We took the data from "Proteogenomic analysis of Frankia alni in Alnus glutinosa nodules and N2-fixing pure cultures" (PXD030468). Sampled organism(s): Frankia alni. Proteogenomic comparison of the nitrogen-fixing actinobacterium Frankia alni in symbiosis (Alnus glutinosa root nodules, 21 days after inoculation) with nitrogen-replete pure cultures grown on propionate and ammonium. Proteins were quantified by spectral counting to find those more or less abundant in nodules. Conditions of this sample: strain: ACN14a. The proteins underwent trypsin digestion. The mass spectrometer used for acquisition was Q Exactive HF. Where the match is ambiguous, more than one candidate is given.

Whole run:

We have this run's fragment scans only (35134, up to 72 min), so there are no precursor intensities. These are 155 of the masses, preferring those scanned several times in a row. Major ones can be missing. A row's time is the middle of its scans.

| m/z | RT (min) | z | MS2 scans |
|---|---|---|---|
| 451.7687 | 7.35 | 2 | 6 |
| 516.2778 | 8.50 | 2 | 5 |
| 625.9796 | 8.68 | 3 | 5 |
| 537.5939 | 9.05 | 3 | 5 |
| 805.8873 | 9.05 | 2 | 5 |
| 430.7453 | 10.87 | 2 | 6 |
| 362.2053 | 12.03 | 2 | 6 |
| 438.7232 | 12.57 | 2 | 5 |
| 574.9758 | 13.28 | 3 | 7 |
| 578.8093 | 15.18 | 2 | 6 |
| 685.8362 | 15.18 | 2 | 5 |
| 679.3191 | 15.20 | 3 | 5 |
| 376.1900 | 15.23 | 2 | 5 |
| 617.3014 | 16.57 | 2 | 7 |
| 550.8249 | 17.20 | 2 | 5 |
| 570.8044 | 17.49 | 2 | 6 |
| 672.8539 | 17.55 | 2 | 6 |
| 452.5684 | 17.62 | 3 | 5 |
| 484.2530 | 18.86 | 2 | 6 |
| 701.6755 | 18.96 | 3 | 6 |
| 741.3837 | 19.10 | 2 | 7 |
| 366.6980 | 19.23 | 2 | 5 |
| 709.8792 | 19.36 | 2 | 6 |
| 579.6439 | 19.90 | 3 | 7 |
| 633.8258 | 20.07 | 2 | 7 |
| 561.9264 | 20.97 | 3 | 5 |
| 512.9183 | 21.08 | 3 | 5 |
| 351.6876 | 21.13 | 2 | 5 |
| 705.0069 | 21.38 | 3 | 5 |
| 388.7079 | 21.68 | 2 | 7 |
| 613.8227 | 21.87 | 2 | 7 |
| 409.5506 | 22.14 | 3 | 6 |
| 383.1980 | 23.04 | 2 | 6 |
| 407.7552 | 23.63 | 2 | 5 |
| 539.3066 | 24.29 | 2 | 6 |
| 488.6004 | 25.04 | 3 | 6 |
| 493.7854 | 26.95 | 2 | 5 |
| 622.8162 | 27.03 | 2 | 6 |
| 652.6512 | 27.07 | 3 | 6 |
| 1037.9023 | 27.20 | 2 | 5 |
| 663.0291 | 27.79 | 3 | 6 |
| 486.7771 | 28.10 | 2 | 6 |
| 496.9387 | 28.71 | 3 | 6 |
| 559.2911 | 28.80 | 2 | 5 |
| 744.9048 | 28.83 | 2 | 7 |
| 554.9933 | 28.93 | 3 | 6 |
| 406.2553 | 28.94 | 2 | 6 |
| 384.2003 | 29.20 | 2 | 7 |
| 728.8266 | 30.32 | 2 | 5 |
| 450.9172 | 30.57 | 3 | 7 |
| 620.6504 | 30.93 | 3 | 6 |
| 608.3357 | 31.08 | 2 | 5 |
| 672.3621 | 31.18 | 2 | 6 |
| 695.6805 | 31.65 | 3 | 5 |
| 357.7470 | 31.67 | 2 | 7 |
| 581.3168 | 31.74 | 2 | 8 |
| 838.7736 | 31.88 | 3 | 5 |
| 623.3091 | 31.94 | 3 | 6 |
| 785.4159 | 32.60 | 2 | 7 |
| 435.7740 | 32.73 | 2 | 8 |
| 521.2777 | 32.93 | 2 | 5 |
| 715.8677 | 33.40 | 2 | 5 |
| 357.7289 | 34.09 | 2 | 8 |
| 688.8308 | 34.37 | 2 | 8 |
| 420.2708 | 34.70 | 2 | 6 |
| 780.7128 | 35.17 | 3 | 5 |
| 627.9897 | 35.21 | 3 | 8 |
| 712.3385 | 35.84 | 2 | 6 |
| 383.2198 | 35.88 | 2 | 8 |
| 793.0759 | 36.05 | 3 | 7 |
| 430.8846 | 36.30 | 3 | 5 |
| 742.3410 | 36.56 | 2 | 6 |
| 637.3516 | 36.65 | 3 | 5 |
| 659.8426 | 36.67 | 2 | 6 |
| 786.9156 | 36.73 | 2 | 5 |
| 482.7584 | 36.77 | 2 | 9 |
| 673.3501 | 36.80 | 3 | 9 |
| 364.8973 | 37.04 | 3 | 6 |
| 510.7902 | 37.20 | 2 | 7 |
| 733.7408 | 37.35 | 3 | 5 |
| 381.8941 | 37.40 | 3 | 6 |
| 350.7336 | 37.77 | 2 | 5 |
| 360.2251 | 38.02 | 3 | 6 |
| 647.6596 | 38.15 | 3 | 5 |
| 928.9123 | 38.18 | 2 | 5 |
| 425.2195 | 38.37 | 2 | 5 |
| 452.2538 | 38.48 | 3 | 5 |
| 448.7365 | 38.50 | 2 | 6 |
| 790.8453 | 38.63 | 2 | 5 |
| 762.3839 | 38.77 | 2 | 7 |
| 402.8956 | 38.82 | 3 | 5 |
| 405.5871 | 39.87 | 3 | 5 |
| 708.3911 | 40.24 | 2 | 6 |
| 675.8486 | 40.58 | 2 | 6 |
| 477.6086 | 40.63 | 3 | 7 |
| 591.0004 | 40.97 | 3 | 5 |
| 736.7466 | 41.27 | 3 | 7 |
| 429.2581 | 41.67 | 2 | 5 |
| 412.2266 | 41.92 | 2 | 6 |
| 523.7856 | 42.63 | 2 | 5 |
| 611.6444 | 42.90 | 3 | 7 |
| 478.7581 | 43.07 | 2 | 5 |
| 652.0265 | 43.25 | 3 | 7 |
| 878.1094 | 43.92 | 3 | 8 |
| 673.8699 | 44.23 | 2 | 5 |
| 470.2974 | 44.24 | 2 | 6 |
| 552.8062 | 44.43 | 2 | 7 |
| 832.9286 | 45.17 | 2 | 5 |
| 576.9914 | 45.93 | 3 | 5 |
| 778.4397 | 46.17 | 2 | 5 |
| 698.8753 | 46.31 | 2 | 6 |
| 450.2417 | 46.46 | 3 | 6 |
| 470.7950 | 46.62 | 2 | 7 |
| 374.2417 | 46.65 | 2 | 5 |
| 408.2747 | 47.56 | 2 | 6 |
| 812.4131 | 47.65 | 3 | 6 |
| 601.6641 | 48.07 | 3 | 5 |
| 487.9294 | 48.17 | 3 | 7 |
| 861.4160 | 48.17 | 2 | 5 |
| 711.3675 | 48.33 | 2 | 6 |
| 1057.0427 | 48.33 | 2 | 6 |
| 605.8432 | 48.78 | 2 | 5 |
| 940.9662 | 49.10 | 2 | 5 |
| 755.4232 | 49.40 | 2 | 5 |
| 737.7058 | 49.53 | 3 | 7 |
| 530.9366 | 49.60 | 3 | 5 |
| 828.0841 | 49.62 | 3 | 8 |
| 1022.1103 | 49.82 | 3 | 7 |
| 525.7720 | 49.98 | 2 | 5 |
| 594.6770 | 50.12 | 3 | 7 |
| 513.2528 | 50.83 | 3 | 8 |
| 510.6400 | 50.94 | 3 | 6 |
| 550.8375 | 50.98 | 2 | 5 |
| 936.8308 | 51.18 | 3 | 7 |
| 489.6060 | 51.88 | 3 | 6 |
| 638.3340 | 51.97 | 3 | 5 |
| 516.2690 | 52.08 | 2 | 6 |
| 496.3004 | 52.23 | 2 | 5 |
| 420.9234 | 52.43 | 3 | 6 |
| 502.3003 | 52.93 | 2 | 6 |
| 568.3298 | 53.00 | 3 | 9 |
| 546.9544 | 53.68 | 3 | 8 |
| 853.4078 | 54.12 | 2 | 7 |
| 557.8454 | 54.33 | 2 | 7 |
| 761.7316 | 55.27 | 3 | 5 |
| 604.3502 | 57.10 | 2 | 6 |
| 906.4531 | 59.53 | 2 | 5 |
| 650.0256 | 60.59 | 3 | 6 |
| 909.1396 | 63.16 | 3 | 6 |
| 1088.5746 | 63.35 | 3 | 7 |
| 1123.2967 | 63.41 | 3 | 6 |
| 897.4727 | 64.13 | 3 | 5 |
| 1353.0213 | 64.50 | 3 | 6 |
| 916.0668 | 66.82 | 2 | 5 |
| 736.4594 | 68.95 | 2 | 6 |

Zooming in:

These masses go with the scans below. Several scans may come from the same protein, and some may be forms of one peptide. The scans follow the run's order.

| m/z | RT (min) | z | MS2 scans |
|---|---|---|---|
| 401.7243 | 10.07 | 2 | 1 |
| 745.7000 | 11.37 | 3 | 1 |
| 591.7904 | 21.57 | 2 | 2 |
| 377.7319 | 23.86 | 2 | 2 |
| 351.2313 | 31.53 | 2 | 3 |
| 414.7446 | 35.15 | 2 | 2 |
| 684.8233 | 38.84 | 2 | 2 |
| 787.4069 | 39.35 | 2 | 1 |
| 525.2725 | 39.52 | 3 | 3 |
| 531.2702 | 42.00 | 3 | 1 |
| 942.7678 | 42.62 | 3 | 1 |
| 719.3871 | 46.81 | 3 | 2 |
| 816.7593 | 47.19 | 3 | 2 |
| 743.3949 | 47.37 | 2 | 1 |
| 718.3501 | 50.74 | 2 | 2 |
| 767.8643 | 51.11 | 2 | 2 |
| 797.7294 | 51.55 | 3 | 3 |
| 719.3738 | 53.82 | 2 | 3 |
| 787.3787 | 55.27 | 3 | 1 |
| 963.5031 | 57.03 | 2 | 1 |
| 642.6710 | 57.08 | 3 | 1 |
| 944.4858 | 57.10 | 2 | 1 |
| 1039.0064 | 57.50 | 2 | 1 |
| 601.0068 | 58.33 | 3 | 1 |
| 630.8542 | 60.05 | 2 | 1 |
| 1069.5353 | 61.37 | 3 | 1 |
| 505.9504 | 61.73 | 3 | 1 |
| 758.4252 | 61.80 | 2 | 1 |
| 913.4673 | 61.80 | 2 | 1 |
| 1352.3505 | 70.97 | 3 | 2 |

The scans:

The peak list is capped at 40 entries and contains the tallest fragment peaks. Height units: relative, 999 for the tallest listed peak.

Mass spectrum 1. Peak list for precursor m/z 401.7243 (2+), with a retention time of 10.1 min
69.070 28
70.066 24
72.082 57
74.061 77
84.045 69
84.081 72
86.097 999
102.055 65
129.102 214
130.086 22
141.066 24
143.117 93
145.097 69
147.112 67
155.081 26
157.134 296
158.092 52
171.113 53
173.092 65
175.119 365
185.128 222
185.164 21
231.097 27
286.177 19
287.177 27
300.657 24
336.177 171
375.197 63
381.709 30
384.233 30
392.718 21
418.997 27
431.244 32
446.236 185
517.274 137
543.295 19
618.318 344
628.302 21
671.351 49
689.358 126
Fragment annotation:
mz,ion
175.119,y1
375.197,y3
446.236,y4
517.274,y5
618.318,y6
689.358,y7
185.128,b2
286.177,b3
158.092,y1-NH3
300.657,y6-H2O++
671.351,y7-H2O
336.177,y7-H2O++
157.134,a2
392.718,prec-H2O++
145.097,int. AT-CO
155.081,int. AT-H2O
173.092,int. AT
74.061,Imm-T
84.045,Imm-E-H2O
86.097,Imm-L/I
102.055,Imm-E
Hits:
  IATAAAER | near certain, 99%

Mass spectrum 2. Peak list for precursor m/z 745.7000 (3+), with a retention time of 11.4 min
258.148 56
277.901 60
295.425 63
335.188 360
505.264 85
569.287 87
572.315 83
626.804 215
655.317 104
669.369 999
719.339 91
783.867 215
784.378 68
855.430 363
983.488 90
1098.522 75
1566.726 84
Fragment annotation:
mz,ion
258.148,y5++
572.315,y6
669.369,y7
335.188,y7++
855.430,y9
983.488,y11
1098.522,y12
505.264,b12++
569.287,b14++
626.804,b15++
655.317,b16++
719.339,b18++
1566.726,b19
783.867,b19++
Hits:
  AAGGKRPAGGADGADGAGEPGPTAAR | very likely, 90%

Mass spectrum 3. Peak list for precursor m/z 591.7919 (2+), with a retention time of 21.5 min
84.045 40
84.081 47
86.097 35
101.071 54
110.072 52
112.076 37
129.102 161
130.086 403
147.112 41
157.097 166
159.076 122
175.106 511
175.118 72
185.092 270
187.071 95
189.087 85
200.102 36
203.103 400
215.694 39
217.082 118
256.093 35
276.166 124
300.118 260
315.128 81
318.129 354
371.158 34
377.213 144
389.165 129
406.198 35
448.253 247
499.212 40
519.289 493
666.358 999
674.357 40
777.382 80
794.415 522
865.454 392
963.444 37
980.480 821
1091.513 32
Fragment annotation:
mz,ion
175.118,y1
276.166,y2
377.213,y3
448.253,y4
519.289,y5
666.358,y6
794.415,y7
865.454,y8
980.480,y9
203.103,b2
318.129,b3
389.165,b4
777.382,y7-NH3
963.444,y9-NH3
185.092,b2-H2O
300.118,b3-H2O
371.158,b4-H2O
499.212,b5-H2O
175.106,a2
159.076,int. DA-CO
187.071,int. DA
189.087,int. TD-CO
200.102,int. AQ
217.082,int. TD
315.128,int. DAQ
84.045,Imm-Q-NH3
101.071,Imm-Q
Hits:
  TTDAQFAATTR | near certain, 99%

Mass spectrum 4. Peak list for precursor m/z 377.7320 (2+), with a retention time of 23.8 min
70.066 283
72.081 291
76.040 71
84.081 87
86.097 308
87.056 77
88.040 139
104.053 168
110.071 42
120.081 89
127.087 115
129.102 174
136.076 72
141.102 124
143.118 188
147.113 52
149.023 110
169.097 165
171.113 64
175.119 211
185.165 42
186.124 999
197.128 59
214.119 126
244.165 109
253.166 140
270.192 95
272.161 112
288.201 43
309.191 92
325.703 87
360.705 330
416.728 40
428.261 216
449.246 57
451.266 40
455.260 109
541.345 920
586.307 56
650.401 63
Fragment annotation:
mz,ion
76.040,y1
272.161,y3
428.261,y4
541.345,y5
214.119,b2
309.191,b3-H2O
87.056,a1
186.124,a2
197.128,int. PV
270.192,int. LR
70.066,Imm-P
72.081,Imm-V
86.097,Imm-L/I
Hits:
  NVLRPVG | very likely, 95%

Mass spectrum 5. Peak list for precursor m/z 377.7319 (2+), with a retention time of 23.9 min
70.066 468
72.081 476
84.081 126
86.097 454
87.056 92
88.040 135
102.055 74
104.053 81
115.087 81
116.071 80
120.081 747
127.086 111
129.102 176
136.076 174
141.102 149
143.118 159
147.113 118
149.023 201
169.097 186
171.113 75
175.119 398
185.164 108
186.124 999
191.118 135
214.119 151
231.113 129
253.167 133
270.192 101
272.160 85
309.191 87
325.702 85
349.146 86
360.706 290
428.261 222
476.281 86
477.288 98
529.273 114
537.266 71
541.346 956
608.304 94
Same precursor as scan 4 and at about the same time. Recurring here: that scan's b2, y3, y4 and y5.
Fragment annotation:
mz,ion
272.160,y3
428.261,y4
541.346,y5
214.119,b2
309.191,b3-H2O
87.056,a1
186.124,a2
270.192,int. LR
70.066,Imm-P
72.081,Imm-V
86.097,Imm-L/I
Hits:
  NVLRPVG | very likely, 85%

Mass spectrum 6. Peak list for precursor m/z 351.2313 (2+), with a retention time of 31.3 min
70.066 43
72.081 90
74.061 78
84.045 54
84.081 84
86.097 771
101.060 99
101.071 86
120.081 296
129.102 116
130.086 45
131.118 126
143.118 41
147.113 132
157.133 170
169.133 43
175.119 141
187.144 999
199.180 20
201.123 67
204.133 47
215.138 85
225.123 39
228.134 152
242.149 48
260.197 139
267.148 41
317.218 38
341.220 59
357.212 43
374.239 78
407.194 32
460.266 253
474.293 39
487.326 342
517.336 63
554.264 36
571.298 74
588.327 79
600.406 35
Fragment annotation: none
Hits: not identified

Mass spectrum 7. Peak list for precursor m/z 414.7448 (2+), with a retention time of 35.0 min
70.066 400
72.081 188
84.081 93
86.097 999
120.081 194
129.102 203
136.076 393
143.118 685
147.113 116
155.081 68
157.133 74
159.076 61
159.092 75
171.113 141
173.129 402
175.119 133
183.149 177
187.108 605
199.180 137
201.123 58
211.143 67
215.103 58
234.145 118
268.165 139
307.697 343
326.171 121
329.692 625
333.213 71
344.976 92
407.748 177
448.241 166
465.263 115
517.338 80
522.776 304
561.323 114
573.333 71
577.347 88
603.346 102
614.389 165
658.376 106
Fragment annotation:
mz,ion
147.113,y1
234.145,y2
333.213,y3
448.241,y4
561.323,y5
658.376,y6
329.692,y6++
171.113,b2
268.165,b3
129.102,y1-H2O
143.118,a2
183.149,int. LP-CO
187.108,int. VS
211.143,int. LP
215.103,int. DV
326.171,int. PID
70.066,Imm-P
72.081,Imm-V
84.081,Imm-K-NH3
86.097,Imm-L/I
Hits:
  GLPIDVSK | near certain, 99%

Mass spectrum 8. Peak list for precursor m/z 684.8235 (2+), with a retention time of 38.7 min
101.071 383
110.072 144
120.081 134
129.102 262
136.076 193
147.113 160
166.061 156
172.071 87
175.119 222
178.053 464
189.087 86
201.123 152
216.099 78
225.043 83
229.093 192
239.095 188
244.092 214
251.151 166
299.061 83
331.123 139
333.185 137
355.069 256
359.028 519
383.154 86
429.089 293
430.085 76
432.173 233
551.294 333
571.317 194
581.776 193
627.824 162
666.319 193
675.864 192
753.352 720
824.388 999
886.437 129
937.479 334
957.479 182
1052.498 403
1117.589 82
Fragment annotation:
mz,ion
175.119,y1
333.185,y3
551.294,y5
666.319,y6
753.352,y7
824.388,y8
937.479,y9
1052.498,y10
189.087,b2
432.173,b4
581.776,y11-H2O++
216.099,int. SQ
244.092,int. QD
331.123,int. SQD
101.071,Imm-Q
120.081,Imm-F
Hits:
  TSQDLASDFASAR | near certain, 99%

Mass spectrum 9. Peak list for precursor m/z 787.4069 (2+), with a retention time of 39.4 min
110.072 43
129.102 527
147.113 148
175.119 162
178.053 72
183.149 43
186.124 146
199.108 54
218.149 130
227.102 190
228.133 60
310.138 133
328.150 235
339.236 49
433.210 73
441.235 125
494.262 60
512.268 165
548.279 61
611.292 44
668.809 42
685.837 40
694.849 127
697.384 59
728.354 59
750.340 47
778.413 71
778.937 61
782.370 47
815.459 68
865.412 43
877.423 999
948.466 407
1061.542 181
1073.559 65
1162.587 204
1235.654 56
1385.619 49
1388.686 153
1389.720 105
Fragment annotation:
mz,ion
175.119,y1
548.279,y4
877.423,y7
948.466,y8
1061.542,y9
1162.587,y10
1388.686,y12
694.849,y12++
186.124,b2
697.384,b7
685.837,y12-H2O++
778.413,prec-H2O++
199.108,int. TP
227.102,int. PE
310.138,int. PET-H2O
328.150,int. PET
441.235,int. PETL
512.268,int. PETLA
Hits:
  GKPETLAPMTPFER | near certain, 99%

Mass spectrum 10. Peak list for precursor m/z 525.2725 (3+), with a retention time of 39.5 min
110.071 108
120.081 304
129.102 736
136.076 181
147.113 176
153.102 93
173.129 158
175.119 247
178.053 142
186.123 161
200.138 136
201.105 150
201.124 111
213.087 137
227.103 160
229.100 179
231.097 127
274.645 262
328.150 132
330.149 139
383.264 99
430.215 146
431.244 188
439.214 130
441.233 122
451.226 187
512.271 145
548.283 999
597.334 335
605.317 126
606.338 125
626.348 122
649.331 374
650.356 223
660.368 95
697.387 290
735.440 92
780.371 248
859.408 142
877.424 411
The same neutral mass as scan 9, at another charge and at about the same time. Shared peaks include that scan's b2, b7, y1, y4 and y7.
Fragment annotation:
mz,ion
175.119,y1
451.226,y3
548.283,y4
274.645,y4++
649.331,y5
780.371,y6
877.424,y7
439.214,y7++
186.123,b2
626.348,b6
697.387,b7
859.408,y7-H2O
201.105,int. PM-CO
213.087,int. ET-H2O
227.103,int. PE
229.100,int. PM
231.097,int. ET
328.150,int. PET
330.149,int. PMT
441.233,int. PETL
512.271,int. PETLA
120.081,Imm-F
Hits:
  GKPETLAPMTPFER | near certain, 99%

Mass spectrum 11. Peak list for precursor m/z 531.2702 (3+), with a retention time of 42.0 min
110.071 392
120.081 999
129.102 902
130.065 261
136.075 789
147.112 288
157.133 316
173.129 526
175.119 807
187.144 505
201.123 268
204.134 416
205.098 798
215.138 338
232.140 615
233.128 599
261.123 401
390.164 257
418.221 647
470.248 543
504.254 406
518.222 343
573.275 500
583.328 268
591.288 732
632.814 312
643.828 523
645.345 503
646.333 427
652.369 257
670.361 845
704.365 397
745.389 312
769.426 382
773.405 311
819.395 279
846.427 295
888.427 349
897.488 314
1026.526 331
Fragment annotation:
mz,ion
175.119,y1
232.140,y2
418.221,y3
645.345,y5
773.405,y6
888.427,y7
504.254,b4
591.288,b5
704.365,b6
819.395,b7
573.275,b5-H2O
136.075,Imm-Y
Hits:
  RSPYSIDQNLWGR | near certain, 99%
Probably mixed in: FGVPYEQVSLSAHR, 3+, precursor 530.61. Ions: b2 205.098, y4 470.248, y5 583.328, y6 670.361, y7 769.426, y8 897.488, y9 1026.526

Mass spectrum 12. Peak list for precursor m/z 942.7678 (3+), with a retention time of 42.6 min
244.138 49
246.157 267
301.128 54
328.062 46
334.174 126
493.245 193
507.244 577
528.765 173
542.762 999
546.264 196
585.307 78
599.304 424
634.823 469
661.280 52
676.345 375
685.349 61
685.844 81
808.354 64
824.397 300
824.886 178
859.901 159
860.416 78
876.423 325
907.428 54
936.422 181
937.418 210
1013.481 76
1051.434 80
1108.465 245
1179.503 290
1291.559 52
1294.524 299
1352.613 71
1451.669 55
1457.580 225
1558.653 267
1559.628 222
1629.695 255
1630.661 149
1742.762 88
Fragment annotation:
mz,ion
246.157,y2
546.264,y5
661.280,y6
808.354,y7
936.422,y8
1051.434,y9
1108.465,y10
1179.503,y11
1294.524,y12
1457.580,y13
1558.653,y14
1629.695,y15
1742.762,y16
244.138,b2
876.423,b8
1013.481,b9
507.244,b9++
542.762,b10++
599.304,b11++
634.823,b12++
685.349,b13++
824.397,b15++
859.901,b16++
676.345,b13-H2O++
937.418,b18-NH3++
685.844,b13++ M+1
Hits:
  RSPGSLYDHALATYDAGDQFDQGDAR | very likely, 90%

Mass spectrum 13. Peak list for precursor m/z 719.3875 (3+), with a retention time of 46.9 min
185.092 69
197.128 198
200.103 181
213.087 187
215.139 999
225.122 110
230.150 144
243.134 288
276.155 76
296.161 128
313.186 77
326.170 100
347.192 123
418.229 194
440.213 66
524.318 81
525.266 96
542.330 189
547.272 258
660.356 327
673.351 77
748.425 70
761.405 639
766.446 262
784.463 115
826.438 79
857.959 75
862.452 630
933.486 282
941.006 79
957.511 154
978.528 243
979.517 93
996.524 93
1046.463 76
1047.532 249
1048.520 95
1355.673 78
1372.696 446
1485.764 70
Fragment annotation:
mz,ion
276.155,y2
347.192,y3
418.229,y4
547.272,y5
660.356,y6
761.405,y7
862.452,y8
933.486,y9
1047.532,y10
1372.696,y13
857.959,y16++
957.511,y18++
243.134,b2
784.463,b7
941.006,b18++
1355.673,y13-NH3
225.122,b2-H2O
296.161,b3-H2O
525.266,b5-H2O
766.446,b7-H2O
978.528,b9-H2O
979.517,b9-NH3
215.139,a2
185.092,int. PD-CO
200.103,int. AQ
213.087,int. PD
230.150,int. TK
313.186,int. IAQ
326.170,int. LPD
440.213,int. PDLN
Hits:
  EIAQTKLPDLNATTIEAAEK | near certain, 99%

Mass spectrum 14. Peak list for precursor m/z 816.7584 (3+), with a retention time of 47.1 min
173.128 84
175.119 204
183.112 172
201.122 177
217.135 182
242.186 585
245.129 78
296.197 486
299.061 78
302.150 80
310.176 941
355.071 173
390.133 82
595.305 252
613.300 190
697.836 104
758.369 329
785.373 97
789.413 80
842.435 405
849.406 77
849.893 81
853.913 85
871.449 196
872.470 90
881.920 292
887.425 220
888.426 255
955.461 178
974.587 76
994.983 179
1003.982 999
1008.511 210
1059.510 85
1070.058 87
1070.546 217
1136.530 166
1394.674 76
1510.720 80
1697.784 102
Fragment annotation:
mz,ion
310.176,y2
595.305,y5
758.369,y6
871.449,y7
1008.511,y8
1394.674,y12
697.836,y12++
881.920,y16++
955.461,y17++
1003.982,y18++
201.122,b2
789.413,b15++
994.983,y18-H2O++
1059.510,y19-NH3++
183.112,b2-H2O
296.197,b3-H2O
173.128,a2
217.135,int. PF-CO
242.186,int. LK
245.129,int. PF
302.150,int. PFG
613.300,int. PFGPVD
Hits:
  VTLKPFGPVDNGSQHLYGLDYK | very likely, 90%

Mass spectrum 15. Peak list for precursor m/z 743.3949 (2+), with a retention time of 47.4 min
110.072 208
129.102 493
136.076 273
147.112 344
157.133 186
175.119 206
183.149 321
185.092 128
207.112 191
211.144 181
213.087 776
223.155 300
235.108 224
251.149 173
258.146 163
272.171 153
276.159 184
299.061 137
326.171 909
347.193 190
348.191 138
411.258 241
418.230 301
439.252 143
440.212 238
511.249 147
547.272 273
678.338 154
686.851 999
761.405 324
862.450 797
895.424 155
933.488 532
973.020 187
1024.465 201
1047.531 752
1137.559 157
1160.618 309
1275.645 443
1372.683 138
Relative to scan 13, this peptide measures about 670.37 Da lighter. Recurring here: that scan's y3, y4, y5, y7, y8, y9, y10 and y13.
Fragment annotation:
mz,ion
147.112,y1
276.159,y2
347.193,y3
418.230,y4
547.272,y5
761.405,y7
862.450,y8
933.488,y9
1047.531,y10
1160.618,y11
1275.645,y12
1372.683,y13
686.851,y13++
211.144,b2
326.171,b3
439.252,b4
129.102,y1-H2O
258.146,y2-H2O
678.338,y13-NH3++
183.149,a2
411.258,a4
185.092,int. PD-CO
213.087,int. PD
440.212,int. PDLN
511.249,int. PDLNA
Hits:
  LPDLNATTIEAAEK | near certain, 99%

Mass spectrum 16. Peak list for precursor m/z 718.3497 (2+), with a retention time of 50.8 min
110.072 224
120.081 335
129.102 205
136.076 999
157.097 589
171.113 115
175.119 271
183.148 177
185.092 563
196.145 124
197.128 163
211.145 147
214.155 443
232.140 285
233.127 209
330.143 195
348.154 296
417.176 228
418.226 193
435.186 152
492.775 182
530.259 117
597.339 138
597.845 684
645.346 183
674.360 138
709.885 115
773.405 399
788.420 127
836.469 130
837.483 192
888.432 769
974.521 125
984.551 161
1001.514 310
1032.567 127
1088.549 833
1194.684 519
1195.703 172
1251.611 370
Relative to scan 11, the neutral mass is about 156.10 Da lighter. Recurring here: that scan's y1, y2, y5, y6 and y7. Moved by the same mass: that scan's b4 to 348.154 (b3 here), b5 to 435.186 (b4 here).
Fragment annotation:
mz,ion
175.119,y1
232.140,y2
645.346,y5
773.405,y6
888.432,y7
1001.514,y8
1088.549,y9
1251.611,y10
185.092,b2
348.154,b3
435.186,b4
330.143,b3-H2O
417.176,b4-H2O
530.259,b5-H2O
157.097,a2
136.076,Imm-Y
Hits:
  SPYSIDQNLWGR | near certain, 99%

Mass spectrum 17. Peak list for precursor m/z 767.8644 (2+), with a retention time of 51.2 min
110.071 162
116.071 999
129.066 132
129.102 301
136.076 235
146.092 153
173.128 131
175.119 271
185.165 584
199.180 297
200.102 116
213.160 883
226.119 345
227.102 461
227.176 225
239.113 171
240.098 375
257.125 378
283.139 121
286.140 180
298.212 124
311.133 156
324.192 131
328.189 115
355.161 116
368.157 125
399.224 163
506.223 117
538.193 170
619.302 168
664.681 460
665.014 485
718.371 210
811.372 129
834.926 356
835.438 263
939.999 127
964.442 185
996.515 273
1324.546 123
Fragment annotation: none
Hits: no reliable match

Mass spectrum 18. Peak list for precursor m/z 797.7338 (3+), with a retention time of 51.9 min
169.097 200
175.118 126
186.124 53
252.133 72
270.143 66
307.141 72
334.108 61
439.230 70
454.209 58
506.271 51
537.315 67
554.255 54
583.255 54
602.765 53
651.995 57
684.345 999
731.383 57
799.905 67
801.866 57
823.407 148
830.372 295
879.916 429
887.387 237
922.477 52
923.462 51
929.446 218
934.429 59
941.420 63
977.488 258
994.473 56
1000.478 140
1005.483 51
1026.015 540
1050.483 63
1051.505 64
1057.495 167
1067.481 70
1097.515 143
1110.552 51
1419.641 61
Fragment annotation:
mz,ion
307.141,y2
454.209,y3
583.255,y4
941.420,y7
1097.515,y9
1419.641,y12
977.488,y18++
1026.015,y19++
270.143,b3
252.133,b3-H2O
Hits:
  ATPAPPVGPALGQHGVNIMEFC[Carbamidomethyl]K | very likely, 90%

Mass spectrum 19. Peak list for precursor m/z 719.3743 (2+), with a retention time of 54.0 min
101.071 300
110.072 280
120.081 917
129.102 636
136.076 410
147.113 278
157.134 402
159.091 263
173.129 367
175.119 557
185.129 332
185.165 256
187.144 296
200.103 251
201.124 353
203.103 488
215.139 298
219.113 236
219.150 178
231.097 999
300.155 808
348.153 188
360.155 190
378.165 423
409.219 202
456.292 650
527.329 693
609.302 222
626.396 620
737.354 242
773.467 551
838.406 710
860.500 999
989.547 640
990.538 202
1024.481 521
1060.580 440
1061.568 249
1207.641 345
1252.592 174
Fragment annotation:
mz,ion
175.119,y1
456.292,y4
527.329,y5
626.396,y6
773.467,y7
860.500,y8
989.547,y9
1060.580,y10
1207.641,y11
231.097,b2
378.165,b3
360.155,b3-H2O
203.103,a2
157.134,int. AI-CO
185.129,int. AI
219.113,int. FA
348.153,int. EFA
120.081,Imm-F
Hits:
  TEFAESFVAPAIR | near certain, 99%

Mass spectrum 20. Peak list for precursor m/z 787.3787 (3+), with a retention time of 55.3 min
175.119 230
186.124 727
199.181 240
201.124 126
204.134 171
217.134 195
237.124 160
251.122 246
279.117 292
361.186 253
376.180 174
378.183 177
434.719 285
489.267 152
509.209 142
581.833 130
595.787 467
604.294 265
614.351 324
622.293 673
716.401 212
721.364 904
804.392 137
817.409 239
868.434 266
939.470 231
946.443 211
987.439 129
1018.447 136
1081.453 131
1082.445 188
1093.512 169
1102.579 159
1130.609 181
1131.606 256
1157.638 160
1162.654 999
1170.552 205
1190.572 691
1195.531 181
Fragment annotation: none
Hits: no reliable match

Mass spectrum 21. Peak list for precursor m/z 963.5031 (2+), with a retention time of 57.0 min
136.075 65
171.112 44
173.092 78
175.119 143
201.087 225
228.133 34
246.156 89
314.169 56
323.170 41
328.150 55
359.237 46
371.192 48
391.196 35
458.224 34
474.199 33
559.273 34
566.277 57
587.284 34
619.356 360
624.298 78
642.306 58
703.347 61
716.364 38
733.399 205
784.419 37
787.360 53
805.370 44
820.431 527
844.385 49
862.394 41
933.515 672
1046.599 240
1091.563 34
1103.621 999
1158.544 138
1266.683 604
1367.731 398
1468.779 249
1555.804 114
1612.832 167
Fragment annotation:
mz,ion
175.119,y1
246.156,y2
359.237,y3
619.356,y5
733.399,y6
820.431,y7
933.515,y8
1046.599,y9
1103.621,y10
1266.683,y11
1367.731,y12
1468.779,y13
1555.804,y14
1612.832,y15
201.087,b2
314.169,b3
371.192,b4
458.224,b5
559.273,b6
642.306,b7-H2O
805.370,b8-H2O
862.394,b9-H2O
173.092,a2
171.112,int. LG
136.075,Imm-Y
Hits:
  AELGSTTYGILSNPYLAR | near certain, 99%

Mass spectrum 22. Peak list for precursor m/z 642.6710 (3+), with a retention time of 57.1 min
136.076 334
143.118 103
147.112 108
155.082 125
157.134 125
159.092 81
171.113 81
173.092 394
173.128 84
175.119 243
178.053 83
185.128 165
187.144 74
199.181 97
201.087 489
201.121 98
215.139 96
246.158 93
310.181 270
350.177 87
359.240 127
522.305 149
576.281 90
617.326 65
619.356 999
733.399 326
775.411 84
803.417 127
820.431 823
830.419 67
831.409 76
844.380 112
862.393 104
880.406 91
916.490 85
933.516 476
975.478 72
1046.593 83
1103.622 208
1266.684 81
The same neutral mass as scan 21, at another charge and at about the same time. Shared peaks include scan 21's y3, y5, y6, y7, y8, y9, y10 and y11.
Fragment annotation:
mz,ion
175.119,y1
246.158,y2
359.240,y3
522.305,y4
619.356,y5
310.181,y5++
733.399,y6
820.431,y7
933.516,y8
1046.593,y9
1103.622,y10
1266.684,y11
201.087,b2
880.406,b9
916.490,y8-NH3
862.393,b9-H2O
975.478,b10-H2O
173.092,a2
143.118,int. LG-CO
157.134,int. LA-CO
171.113,int. LG
173.128,int. LS-CO
185.128,int. LA
201.121,int. LS
136.076,Imm-Y
Hits:
  AELGSTTYGILSNPYLAR | near certain, 99%

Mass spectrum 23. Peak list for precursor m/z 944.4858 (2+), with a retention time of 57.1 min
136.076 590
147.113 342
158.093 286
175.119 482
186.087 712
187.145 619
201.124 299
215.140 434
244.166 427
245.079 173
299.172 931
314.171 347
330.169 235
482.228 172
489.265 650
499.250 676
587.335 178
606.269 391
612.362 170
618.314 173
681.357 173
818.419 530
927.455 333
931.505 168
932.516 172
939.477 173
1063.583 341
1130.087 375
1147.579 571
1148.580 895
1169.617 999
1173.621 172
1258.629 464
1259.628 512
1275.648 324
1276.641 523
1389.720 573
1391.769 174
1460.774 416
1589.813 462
Fragment annotation: none
Hits: not identified

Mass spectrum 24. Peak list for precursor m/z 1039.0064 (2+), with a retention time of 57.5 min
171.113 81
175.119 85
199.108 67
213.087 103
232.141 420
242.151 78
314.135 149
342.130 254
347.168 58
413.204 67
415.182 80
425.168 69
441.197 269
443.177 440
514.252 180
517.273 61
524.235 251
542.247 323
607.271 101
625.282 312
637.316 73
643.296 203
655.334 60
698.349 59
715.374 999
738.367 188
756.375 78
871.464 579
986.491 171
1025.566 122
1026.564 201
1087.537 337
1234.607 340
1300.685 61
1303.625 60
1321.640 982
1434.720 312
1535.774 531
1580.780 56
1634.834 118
Fragment annotation:
mz,ion
175.119,y1
232.141,y2
347.168,y3
517.273,y5
715.374,y7
871.464,y9
986.491,y10
1087.537,y11
1234.607,y12
1321.640,y13
1434.720,y14
1535.774,y15
1634.834,y16
199.108,b2
314.135,b3
443.177,b4
542.247,b5
643.296,b6
756.375,b7
698.349,y7-NH3
1303.625,y13-H2O
425.168,b4-H2O
524.235,b5-H2O
625.282,b6-H2O
738.367,b7-H2O
171.113,a2
415.182,a4
514.252,a5
213.087,int. PD
342.130,int. PDE
441.197,int. PDEV
655.334,int. PDEVTI
Hits:
  TPDEVTISFTDGVPTGLDGR | near certain, 99%

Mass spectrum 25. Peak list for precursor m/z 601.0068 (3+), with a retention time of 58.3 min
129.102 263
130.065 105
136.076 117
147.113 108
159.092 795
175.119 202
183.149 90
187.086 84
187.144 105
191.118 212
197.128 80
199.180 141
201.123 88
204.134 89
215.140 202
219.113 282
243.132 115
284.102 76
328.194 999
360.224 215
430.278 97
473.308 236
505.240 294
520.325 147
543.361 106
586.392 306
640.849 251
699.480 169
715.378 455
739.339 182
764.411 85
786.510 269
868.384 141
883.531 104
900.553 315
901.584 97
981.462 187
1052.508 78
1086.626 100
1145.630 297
Fragment annotation: none
Hits: unknown
Some peaks fit a peptide that may have been co-isolated: FALESFWDGK, 2+, precursor 600.29. Ions: y1 147.113, y2 204.134, b2 219.113, y4 505.240, y6 739.339, y7 868.384, y8 981.462, y9 1052.508

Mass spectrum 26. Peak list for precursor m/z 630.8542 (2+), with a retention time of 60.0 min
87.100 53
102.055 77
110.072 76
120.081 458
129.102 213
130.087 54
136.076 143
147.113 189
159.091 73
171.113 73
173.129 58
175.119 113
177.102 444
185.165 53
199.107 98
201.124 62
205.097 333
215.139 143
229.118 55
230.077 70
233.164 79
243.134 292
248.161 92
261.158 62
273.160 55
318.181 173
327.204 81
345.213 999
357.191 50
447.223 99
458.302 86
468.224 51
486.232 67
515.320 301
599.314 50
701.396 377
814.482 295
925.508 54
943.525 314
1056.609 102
Fragment annotation:
mz,ion
147.113,y1
248.161,y2
345.213,y3
458.302,y4
515.320,y5
701.396,y6
814.482,y7
943.525,y8
1056.609,y9
205.097,b2
318.181,b3
447.223,b4
129.102,y1-H2O
130.087,y1-NH3
327.204,y3-H2O
925.508,y8-H2O
177.102,a2
171.113,int. GL
199.107,int. PT
215.139,int. IE-CO
233.164,int. FI-CO
243.134,int. IE
261.158,int. FI
357.191,int. LWG
486.232,int. ELWG
102.055,Imm-E
120.081,Imm-F
159.091,Imm-W
Hits:
  GFIELWGLPTK | near certain, 99%

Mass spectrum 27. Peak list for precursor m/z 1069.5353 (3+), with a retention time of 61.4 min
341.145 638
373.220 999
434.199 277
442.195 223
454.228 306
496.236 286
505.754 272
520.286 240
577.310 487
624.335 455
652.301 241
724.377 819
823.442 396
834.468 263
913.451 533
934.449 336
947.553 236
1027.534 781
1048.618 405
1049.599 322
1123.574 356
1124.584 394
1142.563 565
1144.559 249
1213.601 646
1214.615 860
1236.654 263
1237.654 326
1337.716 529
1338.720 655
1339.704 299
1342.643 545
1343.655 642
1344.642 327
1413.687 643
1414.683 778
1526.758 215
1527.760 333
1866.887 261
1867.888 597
Fragment annotation: none
Hits: not identified

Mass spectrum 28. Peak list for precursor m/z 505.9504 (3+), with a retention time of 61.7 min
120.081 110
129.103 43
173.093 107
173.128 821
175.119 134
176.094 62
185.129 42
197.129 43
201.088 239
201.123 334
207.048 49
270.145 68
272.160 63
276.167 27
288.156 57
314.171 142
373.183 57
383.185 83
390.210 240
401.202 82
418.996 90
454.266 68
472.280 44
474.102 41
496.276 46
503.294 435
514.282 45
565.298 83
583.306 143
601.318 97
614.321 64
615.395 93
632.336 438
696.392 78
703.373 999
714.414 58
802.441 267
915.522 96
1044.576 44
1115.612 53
Fragment annotation:
mz,ion
175.119,y1
276.167,y2
390.210,y3
503.294,y4
632.336,y5
703.373,y6
802.441,y7
915.522,y8
1044.576,y9
1115.612,y10
201.123,b2
288.156,b3
472.280,b5
601.318,b6
373.183,y3-NH3
614.321,y5-H2O
270.145,b3-H2O
454.266,b5-H2O
583.306,b6-H2O
696.392,b7-H2O
173.128,a2
173.093,int. AE-CO
185.129,int. LA
201.088,int. AE
272.160,int. SLA
314.171,int. LAE
401.202,int. SLAE
Hits:
  SLSLAELVAELNTR | near certain, 99%

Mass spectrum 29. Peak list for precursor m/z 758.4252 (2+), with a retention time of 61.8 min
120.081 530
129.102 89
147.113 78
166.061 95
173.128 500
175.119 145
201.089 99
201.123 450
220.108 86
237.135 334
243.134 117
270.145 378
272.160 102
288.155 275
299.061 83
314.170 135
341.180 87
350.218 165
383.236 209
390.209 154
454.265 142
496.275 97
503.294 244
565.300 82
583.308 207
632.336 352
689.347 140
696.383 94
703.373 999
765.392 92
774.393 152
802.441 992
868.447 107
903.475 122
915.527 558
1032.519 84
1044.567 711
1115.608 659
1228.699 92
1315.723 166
Same neutral mass as scan 28, at another charge and at about the same time. Recurring here: that scan's y3, y4, y5, y6, y7, y8, y9 and y10.
Fragment annotation:
mz,ion
175.119,y1
390.209,y3
503.294,y4
632.336,y5
703.373,y6
802.441,y7
915.527,y8
1044.567,y9
1115.608,y10
1228.699,y11
1315.723,y12
201.123,b2
288.155,b3
270.145,b3-H2O
454.265,b5-H2O
583.308,b6-H2O
173.128,a2
201.089,int. AE
243.134,int. EL
272.160,int. SLA
314.170,int. LAE
Hits:
  SLSLAELVAELNTR | near certain, 99%

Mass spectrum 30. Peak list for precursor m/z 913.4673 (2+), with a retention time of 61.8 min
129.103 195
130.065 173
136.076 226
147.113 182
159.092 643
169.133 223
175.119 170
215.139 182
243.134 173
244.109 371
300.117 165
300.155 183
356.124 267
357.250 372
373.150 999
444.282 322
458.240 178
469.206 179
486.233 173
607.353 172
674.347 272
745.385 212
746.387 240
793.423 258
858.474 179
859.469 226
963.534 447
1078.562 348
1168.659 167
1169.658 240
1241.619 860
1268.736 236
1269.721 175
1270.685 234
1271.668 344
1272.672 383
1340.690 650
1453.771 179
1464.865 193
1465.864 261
Fragment annotation:
mz,ion
147.113,y1
357.250,y3
444.282,y4
793.423,y6
963.534,y8
1078.562,y9
1241.619,y10
1340.690,y11
1453.771,y12
244.109,b2
373.150,b3
486.233,b4
129.103,y1-H2O
458.240,a4
215.139,int. EI-CO
243.134,int. EI
300.155,int. GEI
136.076,Imm-Y
159.092,Imm-W
Hits:
  WGEIVYDGLWYSPLK | very likely, 90%

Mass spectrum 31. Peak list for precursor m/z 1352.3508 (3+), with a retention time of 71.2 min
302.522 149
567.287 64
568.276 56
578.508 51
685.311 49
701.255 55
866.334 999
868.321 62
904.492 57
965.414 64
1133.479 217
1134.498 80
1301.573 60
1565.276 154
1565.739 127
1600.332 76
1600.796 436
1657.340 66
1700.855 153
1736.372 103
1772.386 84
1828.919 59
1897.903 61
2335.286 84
Fragment annotation: none
Hits: not identified

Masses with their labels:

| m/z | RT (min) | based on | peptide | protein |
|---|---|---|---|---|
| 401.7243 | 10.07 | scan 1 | IATAAAER | R3H domain-containing protein (Q0RAN8) |
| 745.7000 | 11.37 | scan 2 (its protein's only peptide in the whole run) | AAGGKRPAGGADGADGAGEPGPTAAR | ybeY (rests on one peptide) |
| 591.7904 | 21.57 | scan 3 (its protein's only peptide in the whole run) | TTDAQFAATTR | Peptidase (Q0RSY9) (rests on one peptide) |
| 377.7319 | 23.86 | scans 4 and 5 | NVLRPVG | THAP4-like heme-binding domain-containing protein (Q0RKQ7) |
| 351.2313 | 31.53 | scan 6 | not assigned | - |
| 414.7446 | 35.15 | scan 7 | GLPIDVSK | argG |
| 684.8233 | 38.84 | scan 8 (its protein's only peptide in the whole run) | TSQDLASDFASAR | ABC transporter substrate-binding protein (Q0RRL1) (rests on one peptide) |
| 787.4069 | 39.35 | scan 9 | GKPETLAPMTPFER | R3H domain-containing protein (Q0RAN8) |
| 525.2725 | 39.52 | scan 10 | GKPETLAPMTPFER | R3H domain-containing protein (Q0RAN8) |
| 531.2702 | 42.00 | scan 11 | RSPYSIDQNLWGR | argG |
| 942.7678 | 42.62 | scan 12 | RSPGSLYDHALATYDAGDQFDQGDAR | argG |
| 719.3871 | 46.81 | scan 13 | EIAQTKLPDLNATTIEAAEK | rplK |
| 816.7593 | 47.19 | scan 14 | VTLKPFGPVDNGSQHLYGLDYK | THAP4-like heme-binding domain-containing protein (Q0RKQ7) |
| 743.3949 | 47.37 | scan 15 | LPDLNATTIEAAEK | rplK |
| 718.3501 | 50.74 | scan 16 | SPYSIDQNLWGR | argG |
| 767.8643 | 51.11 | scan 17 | not assigned | - |
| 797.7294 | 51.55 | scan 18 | ATPAPPVGPALGQHGVNIMEFC[Carbamidomethyl]K | rplK |
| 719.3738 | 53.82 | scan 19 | TEFAESFVAPAIR | argG |
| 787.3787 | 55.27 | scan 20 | not assigned | - |
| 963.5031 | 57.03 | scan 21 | AELGSTTYGILSNPYLAR | THAP4-like heme-binding domain-containing protein (Q0RKQ7) |
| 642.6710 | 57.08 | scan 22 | AELGSTTYGILSNPYLAR | THAP4-like heme-binding domain-containing protein (Q0RKQ7) |
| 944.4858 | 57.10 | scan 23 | not assigned | - |
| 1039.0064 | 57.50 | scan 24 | TPDEVTISFTDGVPTGLDGR | argG |
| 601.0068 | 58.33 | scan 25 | not assigned | - |
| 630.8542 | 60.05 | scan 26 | GFIELWGLPTK | argG |
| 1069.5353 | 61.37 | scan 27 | not assigned | - |
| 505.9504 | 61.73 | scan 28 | SLSLAELVAELNTR | argG |
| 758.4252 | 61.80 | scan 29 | SLSLAELVAELNTR | argG |
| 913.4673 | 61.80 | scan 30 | WGEIVYDGLWYSPLK | argG |
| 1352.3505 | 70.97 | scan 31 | not assigned | - |

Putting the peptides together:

- Scans 1, 9 and 10: 2 peptides of R3H domain-containing protein (FRAAL6880, Q0RAN8). These scans cover residues 129-136 and 141-154 of its 185 residues.
- Scans 4, 5, 14, 21 and 22: 3 peptides of THAP4-like heme-binding domain-containing protein (FRAAL3254, Q0RKQ7). These scans cover residues 66-87, 144-161 and 204-210 of its 210 residues.
- Scans 7, 11, 12, 16, 19, 24, 26, 28, 29 and 30: 9 peptides of Argininosuccinate synthase (argG, Q0RFB2). These scans cover residues 66-78, 163-183, 213-246, 306-320 and 353-389 of its 400 residues.
- Scans 13, 15 and 18: 3 peptides of Large ribosomal subunit protein uL11 (rplK, Q0RRT6). These scans cover residues 21-43 and 110-129 of its 144 residues.